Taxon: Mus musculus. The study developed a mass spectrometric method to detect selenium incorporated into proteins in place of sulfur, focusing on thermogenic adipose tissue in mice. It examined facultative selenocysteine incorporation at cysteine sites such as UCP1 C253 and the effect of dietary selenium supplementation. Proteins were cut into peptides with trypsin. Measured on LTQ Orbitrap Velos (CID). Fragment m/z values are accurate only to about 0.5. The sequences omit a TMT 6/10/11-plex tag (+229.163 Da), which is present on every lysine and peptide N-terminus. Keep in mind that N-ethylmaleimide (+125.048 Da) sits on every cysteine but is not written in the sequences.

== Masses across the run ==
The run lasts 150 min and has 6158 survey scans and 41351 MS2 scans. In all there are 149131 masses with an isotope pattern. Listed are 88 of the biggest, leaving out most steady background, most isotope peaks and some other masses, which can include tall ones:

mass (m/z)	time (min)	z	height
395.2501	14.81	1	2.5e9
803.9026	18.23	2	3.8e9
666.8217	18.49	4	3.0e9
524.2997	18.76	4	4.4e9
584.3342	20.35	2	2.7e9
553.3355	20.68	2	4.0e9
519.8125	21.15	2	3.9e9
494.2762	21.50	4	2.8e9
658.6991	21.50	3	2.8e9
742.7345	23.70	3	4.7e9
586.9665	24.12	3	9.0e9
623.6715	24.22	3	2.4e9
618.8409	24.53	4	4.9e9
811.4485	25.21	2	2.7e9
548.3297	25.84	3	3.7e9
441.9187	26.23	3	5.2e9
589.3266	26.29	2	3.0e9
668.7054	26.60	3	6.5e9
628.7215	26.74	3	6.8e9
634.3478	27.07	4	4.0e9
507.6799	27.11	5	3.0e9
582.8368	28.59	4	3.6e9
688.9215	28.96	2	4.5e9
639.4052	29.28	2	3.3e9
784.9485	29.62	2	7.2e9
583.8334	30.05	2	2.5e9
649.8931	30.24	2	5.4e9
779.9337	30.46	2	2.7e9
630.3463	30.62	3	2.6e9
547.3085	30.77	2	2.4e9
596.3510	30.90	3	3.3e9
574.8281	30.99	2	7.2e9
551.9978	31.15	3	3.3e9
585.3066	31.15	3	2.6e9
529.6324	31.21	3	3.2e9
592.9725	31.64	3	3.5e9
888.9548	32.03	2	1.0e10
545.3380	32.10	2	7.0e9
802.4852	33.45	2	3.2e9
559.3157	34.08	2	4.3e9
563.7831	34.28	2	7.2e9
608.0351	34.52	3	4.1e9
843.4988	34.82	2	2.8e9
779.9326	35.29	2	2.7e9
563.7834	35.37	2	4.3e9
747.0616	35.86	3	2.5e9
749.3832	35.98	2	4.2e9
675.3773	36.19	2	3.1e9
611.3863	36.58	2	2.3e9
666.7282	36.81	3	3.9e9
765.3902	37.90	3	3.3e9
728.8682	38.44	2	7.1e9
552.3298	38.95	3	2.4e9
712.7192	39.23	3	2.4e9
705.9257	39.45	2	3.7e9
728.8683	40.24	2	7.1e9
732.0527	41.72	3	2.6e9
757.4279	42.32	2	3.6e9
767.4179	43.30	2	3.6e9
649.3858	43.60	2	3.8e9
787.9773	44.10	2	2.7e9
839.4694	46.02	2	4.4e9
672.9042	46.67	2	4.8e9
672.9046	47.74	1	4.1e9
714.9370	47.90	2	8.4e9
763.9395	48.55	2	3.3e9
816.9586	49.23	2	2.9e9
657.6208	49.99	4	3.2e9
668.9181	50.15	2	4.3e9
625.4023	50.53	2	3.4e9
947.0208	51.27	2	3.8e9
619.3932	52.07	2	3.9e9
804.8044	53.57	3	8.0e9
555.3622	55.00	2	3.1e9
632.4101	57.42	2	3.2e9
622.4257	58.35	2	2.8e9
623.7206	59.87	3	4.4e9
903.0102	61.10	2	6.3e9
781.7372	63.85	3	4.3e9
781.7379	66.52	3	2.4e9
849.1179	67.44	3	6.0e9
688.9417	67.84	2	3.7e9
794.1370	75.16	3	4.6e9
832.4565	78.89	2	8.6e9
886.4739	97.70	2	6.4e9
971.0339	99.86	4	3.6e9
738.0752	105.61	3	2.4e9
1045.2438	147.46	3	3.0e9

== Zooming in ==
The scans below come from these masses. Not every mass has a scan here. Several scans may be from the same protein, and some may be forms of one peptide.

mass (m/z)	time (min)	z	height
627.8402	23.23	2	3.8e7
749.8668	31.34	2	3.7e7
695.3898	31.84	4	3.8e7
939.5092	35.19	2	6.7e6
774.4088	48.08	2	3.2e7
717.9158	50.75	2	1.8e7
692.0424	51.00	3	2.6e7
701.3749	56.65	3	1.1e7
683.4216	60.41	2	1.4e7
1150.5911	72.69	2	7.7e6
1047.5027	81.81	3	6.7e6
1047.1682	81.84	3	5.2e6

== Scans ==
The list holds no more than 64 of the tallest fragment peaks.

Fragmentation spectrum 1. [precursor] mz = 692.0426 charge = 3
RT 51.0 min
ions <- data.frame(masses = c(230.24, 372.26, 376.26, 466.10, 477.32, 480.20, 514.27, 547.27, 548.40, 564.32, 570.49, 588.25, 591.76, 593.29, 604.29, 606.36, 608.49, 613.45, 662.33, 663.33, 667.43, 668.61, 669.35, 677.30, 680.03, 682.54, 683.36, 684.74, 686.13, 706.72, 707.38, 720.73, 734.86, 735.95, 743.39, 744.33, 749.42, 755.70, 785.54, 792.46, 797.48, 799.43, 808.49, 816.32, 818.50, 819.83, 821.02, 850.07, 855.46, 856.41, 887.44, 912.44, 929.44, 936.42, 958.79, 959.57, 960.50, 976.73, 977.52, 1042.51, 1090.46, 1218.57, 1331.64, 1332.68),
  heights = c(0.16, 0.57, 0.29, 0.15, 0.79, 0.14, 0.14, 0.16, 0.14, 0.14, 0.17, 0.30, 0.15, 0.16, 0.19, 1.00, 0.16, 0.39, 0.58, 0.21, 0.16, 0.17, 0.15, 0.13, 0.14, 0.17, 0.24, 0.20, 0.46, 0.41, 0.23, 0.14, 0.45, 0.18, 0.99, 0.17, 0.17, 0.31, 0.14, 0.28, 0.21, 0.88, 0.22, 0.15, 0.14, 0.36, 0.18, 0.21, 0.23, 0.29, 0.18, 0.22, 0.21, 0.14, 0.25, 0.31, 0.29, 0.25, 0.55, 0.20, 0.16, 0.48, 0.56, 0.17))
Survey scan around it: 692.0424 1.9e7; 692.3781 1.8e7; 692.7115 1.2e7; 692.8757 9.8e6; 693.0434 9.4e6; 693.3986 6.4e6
Interpreted peaks: 606.36: y3; 743.39: y4; 799.43: b11++; 477.32: y2; 662.33: b4; 372.26: y4++; 1331.64: b9; 977.52: b6; 1218.57: b8; 686.13: p-H2O+++; 734.86: b10++; 706.72: y9++; 856.41: y5; 376.26: y1; 850.07: b12++; 887.44: y12++; 749.42: b5; 1332.68: b9 iso1; 744.33: y4 iso1; 1090.46: b7; 547.27: b3; 480.20: b6-H2O++
Putative peptide: AFVDSCLQLHETK
Estimated confidence: 99%
Source protein: Long-chain specific acyl-CoA dehydrogenase, mitochondrial (Acadl, P51174)

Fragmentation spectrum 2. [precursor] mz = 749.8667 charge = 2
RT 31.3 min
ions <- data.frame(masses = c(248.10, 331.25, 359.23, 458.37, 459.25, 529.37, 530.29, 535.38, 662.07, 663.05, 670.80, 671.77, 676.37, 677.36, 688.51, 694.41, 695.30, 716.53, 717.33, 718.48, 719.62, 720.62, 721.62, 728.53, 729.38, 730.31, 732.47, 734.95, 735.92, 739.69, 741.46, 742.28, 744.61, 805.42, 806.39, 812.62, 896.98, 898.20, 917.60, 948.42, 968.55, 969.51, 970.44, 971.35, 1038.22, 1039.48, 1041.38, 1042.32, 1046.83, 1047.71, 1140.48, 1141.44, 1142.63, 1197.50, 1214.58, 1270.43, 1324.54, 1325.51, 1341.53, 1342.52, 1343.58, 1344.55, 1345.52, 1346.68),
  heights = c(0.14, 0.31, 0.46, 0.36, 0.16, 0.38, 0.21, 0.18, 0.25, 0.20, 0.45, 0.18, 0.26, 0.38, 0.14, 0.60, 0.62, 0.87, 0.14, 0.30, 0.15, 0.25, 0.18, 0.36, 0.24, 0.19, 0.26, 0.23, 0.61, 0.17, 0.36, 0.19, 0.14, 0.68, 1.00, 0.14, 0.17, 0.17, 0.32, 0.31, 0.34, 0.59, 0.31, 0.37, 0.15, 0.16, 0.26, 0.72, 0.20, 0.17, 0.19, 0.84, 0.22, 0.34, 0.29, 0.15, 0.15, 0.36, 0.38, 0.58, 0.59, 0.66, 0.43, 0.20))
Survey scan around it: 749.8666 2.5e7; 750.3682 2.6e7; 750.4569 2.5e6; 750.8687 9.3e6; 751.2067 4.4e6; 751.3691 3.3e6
Interpreted peaks: 805.42: b5; 694.41: y4; 359.23: b1; 529.37: b3; 458.37: b2; 968.55: b6; 970.44: y6; 331.25: a1; 676.37: b4; 1041.38: y7; 1140.48: y8; 1324.54: b8
Putative peptide: EVAFEYCQR
Estimated confidence: 99%
Source protein: AP-5 complex subunit zeta-1 (Ap5z1, Q3U829)

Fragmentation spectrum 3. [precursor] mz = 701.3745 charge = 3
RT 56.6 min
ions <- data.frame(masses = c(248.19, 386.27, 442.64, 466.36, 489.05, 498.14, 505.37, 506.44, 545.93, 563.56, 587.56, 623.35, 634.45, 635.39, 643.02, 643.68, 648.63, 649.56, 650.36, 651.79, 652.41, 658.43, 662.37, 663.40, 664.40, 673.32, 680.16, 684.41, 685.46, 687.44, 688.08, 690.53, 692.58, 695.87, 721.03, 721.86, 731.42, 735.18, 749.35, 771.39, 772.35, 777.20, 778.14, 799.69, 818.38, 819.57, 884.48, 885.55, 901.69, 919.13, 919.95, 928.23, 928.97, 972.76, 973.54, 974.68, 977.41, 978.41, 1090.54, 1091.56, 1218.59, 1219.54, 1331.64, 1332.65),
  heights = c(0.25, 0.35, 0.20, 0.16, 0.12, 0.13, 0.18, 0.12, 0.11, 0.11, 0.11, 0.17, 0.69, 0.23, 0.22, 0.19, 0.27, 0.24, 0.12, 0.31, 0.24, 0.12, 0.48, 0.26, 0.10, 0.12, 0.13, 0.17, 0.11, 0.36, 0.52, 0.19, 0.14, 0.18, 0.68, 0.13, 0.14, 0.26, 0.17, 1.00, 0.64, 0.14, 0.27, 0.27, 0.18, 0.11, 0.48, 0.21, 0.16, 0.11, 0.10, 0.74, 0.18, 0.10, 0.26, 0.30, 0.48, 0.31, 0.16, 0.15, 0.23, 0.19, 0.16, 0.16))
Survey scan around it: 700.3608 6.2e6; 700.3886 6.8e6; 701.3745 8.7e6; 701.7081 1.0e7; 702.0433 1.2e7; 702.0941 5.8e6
Relative to scan 1, the neutral mass is about 28.00 Da heavier. Recurring here: that scan's b4, b5, b6, b7, b8, b9, b10++ and b11++. Shifted by that mass, divided by the ion's charge: that scan's y2 to 505.37, y3 to 634.45, y4 to 771.39, y4++ to 386.27, y5 to 884.48.
Interpreted peaks: 771.39: y4; 634.45: y3; 721.03: y9++; 772.35: y4 iso1; 662.37: b4; 884.48: y5; 977.41: b6; 386.27: y4++; 978.41: b6 iso1; 799.69: b11++; 735.18: b10++; 663.40: b4 iso1; 635.39: y3 iso1; 1218.59: b8; 885.55: y5 iso1; 1219.54: b8 iso1; 505.37: y2; 749.35: b5; 1332.65: b9 iso1; 901.69: y12++; 1331.64: b9; 1090.54: b7; 731.42: b5-H2O; 545.93: b7++; 563.56: y7++
Putative peptide: AFVDSCLQLHET[+27.9949]K
Estimated confidence: 90%
Source protein: Long-chain specific acyl-CoA dehydrogenase, mitochondrial (Acadl, P51174)

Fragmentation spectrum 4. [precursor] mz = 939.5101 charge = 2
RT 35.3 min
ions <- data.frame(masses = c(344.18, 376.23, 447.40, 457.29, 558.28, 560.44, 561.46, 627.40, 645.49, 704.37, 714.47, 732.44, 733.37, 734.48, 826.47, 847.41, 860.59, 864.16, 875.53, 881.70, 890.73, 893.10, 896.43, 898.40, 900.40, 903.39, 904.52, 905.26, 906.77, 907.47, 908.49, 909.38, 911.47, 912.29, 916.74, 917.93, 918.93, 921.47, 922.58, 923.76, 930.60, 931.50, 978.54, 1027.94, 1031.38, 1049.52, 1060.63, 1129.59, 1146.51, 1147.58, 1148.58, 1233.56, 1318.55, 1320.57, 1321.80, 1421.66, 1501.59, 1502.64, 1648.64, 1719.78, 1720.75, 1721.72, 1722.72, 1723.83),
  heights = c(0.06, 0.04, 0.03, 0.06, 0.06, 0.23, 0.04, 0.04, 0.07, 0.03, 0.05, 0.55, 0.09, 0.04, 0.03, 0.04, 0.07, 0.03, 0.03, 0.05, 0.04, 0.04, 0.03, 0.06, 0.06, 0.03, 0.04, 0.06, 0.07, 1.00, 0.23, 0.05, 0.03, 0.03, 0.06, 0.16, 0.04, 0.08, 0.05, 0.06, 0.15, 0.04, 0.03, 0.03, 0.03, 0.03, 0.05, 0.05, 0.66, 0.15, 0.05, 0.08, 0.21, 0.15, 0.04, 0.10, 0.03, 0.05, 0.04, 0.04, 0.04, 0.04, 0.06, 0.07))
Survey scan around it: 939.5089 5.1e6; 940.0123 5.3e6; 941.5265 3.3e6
Interpreted peaks: 1146.51: y9; 732.44: y5 or b5; 560.44: y3; 1318.55: b11; 1320.57: y11; 1147.58: y9 iso1; 930.60: p-H2O++; 1421.66: y12; 1233.56: y10; 900.40: b7; 558.28: b3; 457.29: b2; 344.18: b1; 1502.64: b13; 376.23: y1; 847.41: y6; 561.46: y3 iso1; 627.40: b4-H2O; 447.40: y2; 704.37: a5; 1049.52: y8; 978.54: y7
Putative peptide: NLTSSPAMN[+0.9840]GDLAK
Estimated confidence: 45%
Source protein: 182 kDa tankyrase-1-binding protein (Tnks1bp1, P58871), if the peptide is right

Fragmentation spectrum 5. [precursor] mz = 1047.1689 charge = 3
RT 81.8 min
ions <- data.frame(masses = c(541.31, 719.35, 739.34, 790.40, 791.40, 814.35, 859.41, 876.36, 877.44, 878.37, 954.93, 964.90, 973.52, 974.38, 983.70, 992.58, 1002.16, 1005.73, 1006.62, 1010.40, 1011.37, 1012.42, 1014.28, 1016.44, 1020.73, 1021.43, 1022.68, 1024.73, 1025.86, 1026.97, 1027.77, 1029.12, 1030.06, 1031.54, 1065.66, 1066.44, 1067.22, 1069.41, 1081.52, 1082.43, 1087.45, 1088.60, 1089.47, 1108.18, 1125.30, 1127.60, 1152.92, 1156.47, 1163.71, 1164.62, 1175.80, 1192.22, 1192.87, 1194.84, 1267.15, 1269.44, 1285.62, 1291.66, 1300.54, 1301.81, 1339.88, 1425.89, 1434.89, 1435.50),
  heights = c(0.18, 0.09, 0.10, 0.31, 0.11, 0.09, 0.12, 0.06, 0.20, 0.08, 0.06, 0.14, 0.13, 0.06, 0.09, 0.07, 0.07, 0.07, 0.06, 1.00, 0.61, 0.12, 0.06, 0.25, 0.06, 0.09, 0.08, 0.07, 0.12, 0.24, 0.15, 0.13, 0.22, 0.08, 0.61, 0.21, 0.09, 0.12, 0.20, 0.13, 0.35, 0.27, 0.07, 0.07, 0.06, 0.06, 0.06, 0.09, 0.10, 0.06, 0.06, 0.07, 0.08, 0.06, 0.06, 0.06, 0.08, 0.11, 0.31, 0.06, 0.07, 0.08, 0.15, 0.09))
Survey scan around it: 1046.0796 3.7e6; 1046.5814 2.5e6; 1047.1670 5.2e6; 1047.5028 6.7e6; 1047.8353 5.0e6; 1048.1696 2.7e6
Interpreted peaks: 1010.40: y10; 1065.66: b18++; 1011.37: y10 iso1; 1087.45: b9; 1300.54: b23++; 790.40: b6; 1088.60: b9 iso1; 1026.97: y19++; 1030.06: b17++; 877.44: b7; 1081.52: y11; 541.31: y5; 1434.89: b26++; 973.52: b16++; 1082.43: y11 iso1; 859.41: b7-H2O; 739.34: y7-H2O; 1163.71: b20++; 814.35: y8; 719.35: b5; 878.37: b7 iso1; 1192.22: b21++; 1175.80: y22++
Putative peptide: EGTAMASPLPQDMEEELAPVGSEPGDPR
Estimated confidence: 90%
Source protein: 182 kDa tankyrase-1-binding protein (Tnks1bp1, P58871)

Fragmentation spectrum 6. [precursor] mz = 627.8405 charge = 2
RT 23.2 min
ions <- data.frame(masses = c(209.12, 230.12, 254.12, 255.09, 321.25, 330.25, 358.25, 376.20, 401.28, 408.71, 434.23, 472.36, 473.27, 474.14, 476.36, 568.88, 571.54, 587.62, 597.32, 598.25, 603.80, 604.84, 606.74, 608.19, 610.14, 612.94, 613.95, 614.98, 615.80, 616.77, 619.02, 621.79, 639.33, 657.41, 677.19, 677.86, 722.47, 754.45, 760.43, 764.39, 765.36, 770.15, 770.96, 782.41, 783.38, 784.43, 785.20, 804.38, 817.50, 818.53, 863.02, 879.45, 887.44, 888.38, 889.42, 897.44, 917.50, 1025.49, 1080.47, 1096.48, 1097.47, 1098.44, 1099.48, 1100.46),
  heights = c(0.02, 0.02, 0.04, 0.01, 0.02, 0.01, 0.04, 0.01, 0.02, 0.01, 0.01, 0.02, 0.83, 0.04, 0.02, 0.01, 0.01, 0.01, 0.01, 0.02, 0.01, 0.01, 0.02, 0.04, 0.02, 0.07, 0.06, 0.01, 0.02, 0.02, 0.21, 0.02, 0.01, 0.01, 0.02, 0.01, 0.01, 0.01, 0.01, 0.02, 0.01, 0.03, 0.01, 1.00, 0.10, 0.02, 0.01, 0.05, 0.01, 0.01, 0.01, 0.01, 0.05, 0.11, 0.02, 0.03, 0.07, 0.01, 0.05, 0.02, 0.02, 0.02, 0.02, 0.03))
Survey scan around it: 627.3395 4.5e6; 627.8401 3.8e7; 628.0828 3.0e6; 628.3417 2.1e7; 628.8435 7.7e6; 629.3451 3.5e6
Interpreted peaks: 782.41: y6; 473.27: b2; 619.02: p-H2O++; 783.38: y6 iso1; 917.50: b6; 1080.47: b7; 804.38: b5; 474.14: b2 iso1; 358.25: b1; 897.44: y7; 764.39: y6-H2O
Putative peptide: QDPSFLYR
Estimated confidence: 99%
Source protein: AP-5 complex subunit zeta-1 (Ap5z1, Q3U829)

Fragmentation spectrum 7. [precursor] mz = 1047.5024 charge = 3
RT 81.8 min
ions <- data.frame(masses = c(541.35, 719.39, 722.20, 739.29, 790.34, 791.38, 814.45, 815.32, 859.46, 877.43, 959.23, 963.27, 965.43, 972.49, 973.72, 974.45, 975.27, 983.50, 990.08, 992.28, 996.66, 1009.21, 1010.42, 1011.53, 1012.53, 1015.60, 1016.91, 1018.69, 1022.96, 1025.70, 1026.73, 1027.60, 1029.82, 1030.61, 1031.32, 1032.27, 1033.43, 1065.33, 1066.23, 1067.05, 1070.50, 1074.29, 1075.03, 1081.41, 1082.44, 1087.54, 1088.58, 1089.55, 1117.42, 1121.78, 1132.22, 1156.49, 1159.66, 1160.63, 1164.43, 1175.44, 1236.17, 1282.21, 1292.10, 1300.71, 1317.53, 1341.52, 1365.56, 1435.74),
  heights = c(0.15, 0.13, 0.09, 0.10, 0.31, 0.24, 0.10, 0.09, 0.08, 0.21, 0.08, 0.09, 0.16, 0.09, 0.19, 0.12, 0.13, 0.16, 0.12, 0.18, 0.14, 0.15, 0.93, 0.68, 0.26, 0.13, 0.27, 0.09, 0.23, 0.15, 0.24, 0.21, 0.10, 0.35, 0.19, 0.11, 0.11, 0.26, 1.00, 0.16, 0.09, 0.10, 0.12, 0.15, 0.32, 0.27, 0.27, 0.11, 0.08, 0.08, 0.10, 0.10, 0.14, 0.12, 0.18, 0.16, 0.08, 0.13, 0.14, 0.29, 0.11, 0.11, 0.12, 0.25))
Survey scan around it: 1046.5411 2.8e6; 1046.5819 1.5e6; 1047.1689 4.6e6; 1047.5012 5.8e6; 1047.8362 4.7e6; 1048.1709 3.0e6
Interpreted peaks: 1010.42: y10; 1011.53: y10 iso1; 790.34: b6; 1087.54: b9; 877.43: b7; 973.72: b16++; 1175.44: y22++; 541.35: y5 or y11++; 1081.41: y11; 719.39: b5; 974.45: b8; 739.29: y7-H2O; 814.45: y8; 1132.22: y21++; 859.46: b7-H2O
Putative peptide: EGTAMASPLPQDMEEELAPVGSEPGDPR selected as M+1
Estimated confidence: 85%
Runners-up: EGTAMASPLPQ[+0.9840]DMEEELAPVGSEPGDPR 5%
A deamidated peptide is hard to tell from a heavier isotope of the unmodified one.
Source protein: 182 kDa tankyrase-1-binding protein (Tnks1bp1, P58871)

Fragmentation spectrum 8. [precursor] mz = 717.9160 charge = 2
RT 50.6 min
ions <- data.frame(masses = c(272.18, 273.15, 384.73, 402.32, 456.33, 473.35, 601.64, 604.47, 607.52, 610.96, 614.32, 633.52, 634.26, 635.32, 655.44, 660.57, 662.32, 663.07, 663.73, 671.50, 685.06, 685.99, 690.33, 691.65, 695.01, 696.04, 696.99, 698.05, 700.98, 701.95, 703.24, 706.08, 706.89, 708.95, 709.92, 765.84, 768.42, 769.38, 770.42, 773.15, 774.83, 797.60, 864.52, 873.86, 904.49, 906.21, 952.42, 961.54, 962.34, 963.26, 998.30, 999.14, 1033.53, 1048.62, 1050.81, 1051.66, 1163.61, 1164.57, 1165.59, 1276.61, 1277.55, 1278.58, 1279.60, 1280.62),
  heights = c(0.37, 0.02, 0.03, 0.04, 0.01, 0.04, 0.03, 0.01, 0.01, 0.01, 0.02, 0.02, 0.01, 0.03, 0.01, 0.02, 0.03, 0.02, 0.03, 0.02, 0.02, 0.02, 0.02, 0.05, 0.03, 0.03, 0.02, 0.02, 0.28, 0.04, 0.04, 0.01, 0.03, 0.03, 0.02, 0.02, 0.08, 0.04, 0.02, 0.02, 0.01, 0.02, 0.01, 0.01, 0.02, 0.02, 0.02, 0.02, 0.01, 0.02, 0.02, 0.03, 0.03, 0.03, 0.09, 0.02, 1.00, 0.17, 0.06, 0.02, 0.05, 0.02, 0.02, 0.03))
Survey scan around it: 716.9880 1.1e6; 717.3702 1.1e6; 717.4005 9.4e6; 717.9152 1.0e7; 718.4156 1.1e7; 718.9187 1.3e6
Interpreted peaks: 1163.61: b9; 272.18: y2; 1164.57: b9 iso1; 708.95: p-H2O++; 1048.62: b8
Putative peptide: LLSAYSAIDPR
Estimated confidence: 75%
Source protein: Terminal uridylyltransferase 7 (Tut7, Q5BLK4), if the peptide is right

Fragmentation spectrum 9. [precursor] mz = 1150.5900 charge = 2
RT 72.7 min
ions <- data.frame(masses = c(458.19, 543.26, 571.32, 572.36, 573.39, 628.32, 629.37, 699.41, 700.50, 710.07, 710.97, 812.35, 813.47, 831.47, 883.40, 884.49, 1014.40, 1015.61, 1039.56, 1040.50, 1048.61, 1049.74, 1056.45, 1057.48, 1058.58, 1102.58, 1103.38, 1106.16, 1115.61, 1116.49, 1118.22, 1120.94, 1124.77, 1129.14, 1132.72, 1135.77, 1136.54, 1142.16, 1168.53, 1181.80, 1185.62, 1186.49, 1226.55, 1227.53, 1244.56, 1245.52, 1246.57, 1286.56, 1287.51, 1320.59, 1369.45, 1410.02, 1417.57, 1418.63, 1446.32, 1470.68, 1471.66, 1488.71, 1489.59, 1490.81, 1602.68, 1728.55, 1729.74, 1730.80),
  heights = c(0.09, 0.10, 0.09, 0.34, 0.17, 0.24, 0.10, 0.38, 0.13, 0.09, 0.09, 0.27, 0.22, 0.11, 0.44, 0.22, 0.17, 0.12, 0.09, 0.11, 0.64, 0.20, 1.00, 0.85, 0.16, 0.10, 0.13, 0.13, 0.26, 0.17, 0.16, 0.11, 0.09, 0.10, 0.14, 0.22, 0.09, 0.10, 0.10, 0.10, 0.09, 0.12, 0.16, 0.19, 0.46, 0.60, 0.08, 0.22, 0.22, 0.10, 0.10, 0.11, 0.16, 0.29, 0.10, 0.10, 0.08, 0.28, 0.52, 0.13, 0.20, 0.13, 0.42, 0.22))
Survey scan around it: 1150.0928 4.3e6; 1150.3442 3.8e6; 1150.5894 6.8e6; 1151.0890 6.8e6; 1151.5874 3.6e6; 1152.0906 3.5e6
Interpreted peaks: 1056.45: y11; 1057.48: y11 iso1; 1244.56: b9; 883.40: b6; 1729.74: y18; 699.41: b4; 572.36: y5; 1488.71: y15; 812.35: b5; 1115.61: b8; 628.32: b3; 1730.80: y18 iso1; 1286.56: y13; 884.49: b6 iso1; 1014.40: b7; 1116.49: b8 iso1; 573.39: y5 iso1; 1417.57: y14; 1226.55: b9-H2O; 700.50: b4 iso1; 1728.55: b15; 831.47: y8; 629.37: b3 iso1; 1168.53: y12-NH3; 1470.68: y15-H2O; 543.26: a2; 571.32: b2; 458.19: b1; 1185.62: y12; 1471.66: y15-H2O iso1
Putative peptide: CIGAIAMTEPGAGSDLQGVR
Estimated confidence: 99%
Source protein: Long-chain specific acyl-CoA dehydrogenase, mitochondrial (Acadl, P51174)

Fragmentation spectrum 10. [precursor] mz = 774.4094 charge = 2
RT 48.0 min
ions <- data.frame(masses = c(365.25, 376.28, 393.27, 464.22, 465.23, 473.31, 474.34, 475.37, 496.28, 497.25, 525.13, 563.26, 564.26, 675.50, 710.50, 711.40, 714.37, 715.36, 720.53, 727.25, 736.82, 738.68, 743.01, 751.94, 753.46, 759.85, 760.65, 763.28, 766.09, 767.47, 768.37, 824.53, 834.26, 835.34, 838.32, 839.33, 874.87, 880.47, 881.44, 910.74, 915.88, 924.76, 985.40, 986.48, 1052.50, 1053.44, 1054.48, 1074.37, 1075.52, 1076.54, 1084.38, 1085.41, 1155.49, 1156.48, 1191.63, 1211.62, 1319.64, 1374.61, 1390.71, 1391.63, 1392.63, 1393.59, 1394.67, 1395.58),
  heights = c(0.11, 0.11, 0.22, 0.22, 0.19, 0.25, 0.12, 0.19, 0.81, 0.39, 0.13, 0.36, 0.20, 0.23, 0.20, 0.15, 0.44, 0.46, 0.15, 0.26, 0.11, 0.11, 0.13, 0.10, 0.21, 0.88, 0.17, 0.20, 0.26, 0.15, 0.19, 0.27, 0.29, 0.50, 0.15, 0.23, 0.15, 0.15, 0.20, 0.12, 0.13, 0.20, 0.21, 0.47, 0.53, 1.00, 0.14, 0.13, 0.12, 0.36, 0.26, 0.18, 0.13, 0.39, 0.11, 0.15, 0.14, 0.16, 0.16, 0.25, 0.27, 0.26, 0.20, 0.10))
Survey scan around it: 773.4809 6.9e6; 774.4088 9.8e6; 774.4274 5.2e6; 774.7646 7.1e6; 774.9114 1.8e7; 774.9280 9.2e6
Interpreted peaks: 496.28: y4; 1052.50: b8; 563.26: b3; 1084.38: y10; 393.27: b1; 464.22: b2; 985.40: y9; 763.28: y7-H2O; 710.50: b4; 1085.41: y10 iso1; 880.47: b6; 767.47: b5; 838.32: y8; 1155.49: y11; 365.25: a1
Putative peptide: YAVFGLGDSAYR
Estimated confidence: 99%
Source protein: S-adenosyl-L-methionine-dependent tRNA 4-demethylwyosine synthase TYW1 (Tyw1, Q8BJM7)

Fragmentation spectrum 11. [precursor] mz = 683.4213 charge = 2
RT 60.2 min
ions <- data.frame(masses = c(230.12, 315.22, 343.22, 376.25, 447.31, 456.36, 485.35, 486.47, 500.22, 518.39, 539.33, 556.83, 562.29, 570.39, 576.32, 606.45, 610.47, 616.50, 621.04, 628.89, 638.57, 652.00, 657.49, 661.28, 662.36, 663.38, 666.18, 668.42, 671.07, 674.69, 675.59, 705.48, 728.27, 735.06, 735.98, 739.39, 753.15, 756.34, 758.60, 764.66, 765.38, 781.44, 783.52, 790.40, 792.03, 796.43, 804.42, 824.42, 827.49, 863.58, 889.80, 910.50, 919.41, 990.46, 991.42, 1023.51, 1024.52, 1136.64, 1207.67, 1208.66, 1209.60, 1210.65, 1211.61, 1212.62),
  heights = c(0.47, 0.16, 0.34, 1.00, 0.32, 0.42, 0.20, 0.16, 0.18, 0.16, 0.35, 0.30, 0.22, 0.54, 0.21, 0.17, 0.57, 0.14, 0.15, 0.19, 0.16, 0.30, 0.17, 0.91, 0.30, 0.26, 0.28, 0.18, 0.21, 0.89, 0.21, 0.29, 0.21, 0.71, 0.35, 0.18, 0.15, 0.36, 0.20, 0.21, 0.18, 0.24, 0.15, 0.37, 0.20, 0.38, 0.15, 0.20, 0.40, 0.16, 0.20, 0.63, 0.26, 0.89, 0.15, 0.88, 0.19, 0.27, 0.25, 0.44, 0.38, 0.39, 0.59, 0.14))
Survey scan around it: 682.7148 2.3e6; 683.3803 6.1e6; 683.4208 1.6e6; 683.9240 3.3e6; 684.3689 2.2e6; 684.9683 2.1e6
Interpreted peaks: 376.25: y1; 674.69: p-H2O++; 990.46: b6; 1023.51: y6; 910.50: y5; 610.47: y3; 570.39: b3; 456.36: b2; 827.49: b5; 796.43: y4; 756.34: b4; 539.33: y2; 343.22: b1; 1024.52: y6 iso1; 739.39: b4-NH3; 315.22: a1; 991.42: b6 iso1
Putative peptide: LLNWAYK
Estimated confidence: 99%
Source protein: STEAP1 protein (Steap1, Q9CWR7)

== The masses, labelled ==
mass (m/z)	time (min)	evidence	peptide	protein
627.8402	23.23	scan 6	QDPSFLYR	Ap5z1
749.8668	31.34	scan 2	EVAFEYCQR	Ap5z1
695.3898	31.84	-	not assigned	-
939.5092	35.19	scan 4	NLTSSPAMN[+0.9840]GDLAK (only a guess)	Tnks1bp1, if the peptide is right
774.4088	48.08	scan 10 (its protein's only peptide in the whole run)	YAVFGLGDSAYR	Tyw1 (rests on one peptide)
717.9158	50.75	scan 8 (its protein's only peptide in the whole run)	LLSAYSAIDPR (uncertain)	Tut7, if the peptide is right (rests on one peptide)
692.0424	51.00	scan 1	AFVDSCLQLHETK	Acadl
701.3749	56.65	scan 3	AFVDSCLQLHET[+27.9949]K	Acadl
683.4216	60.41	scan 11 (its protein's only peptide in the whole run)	LLNWAYK	Steap1 (rests on one peptide)
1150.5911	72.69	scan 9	CIGAIAMTEPGAGSDLQGVR	Acadl
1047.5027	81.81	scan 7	EGTAMASPLPQDMEEELAPVGSEPGDPR selected as M+1	Tnks1bp1
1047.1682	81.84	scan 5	EGTAMASPLPQDMEEELAPVGSEPGDPR	Tnks1bp1

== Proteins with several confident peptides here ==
- Scans 1, 3 and 9: 2 peptides of Long-chain specific acyl-CoA dehydrogenase, mitochondrial (Acadl, P51174). These scans cover residues 166-185 and 346-358 of its 430 residues.
- Scans 2 and 6: 2 peptides of AP-5 complex subunit zeta-1 (Ap5z1, Q3U829). These scans cover residues 294-302 and 337-344 of its 807 residues.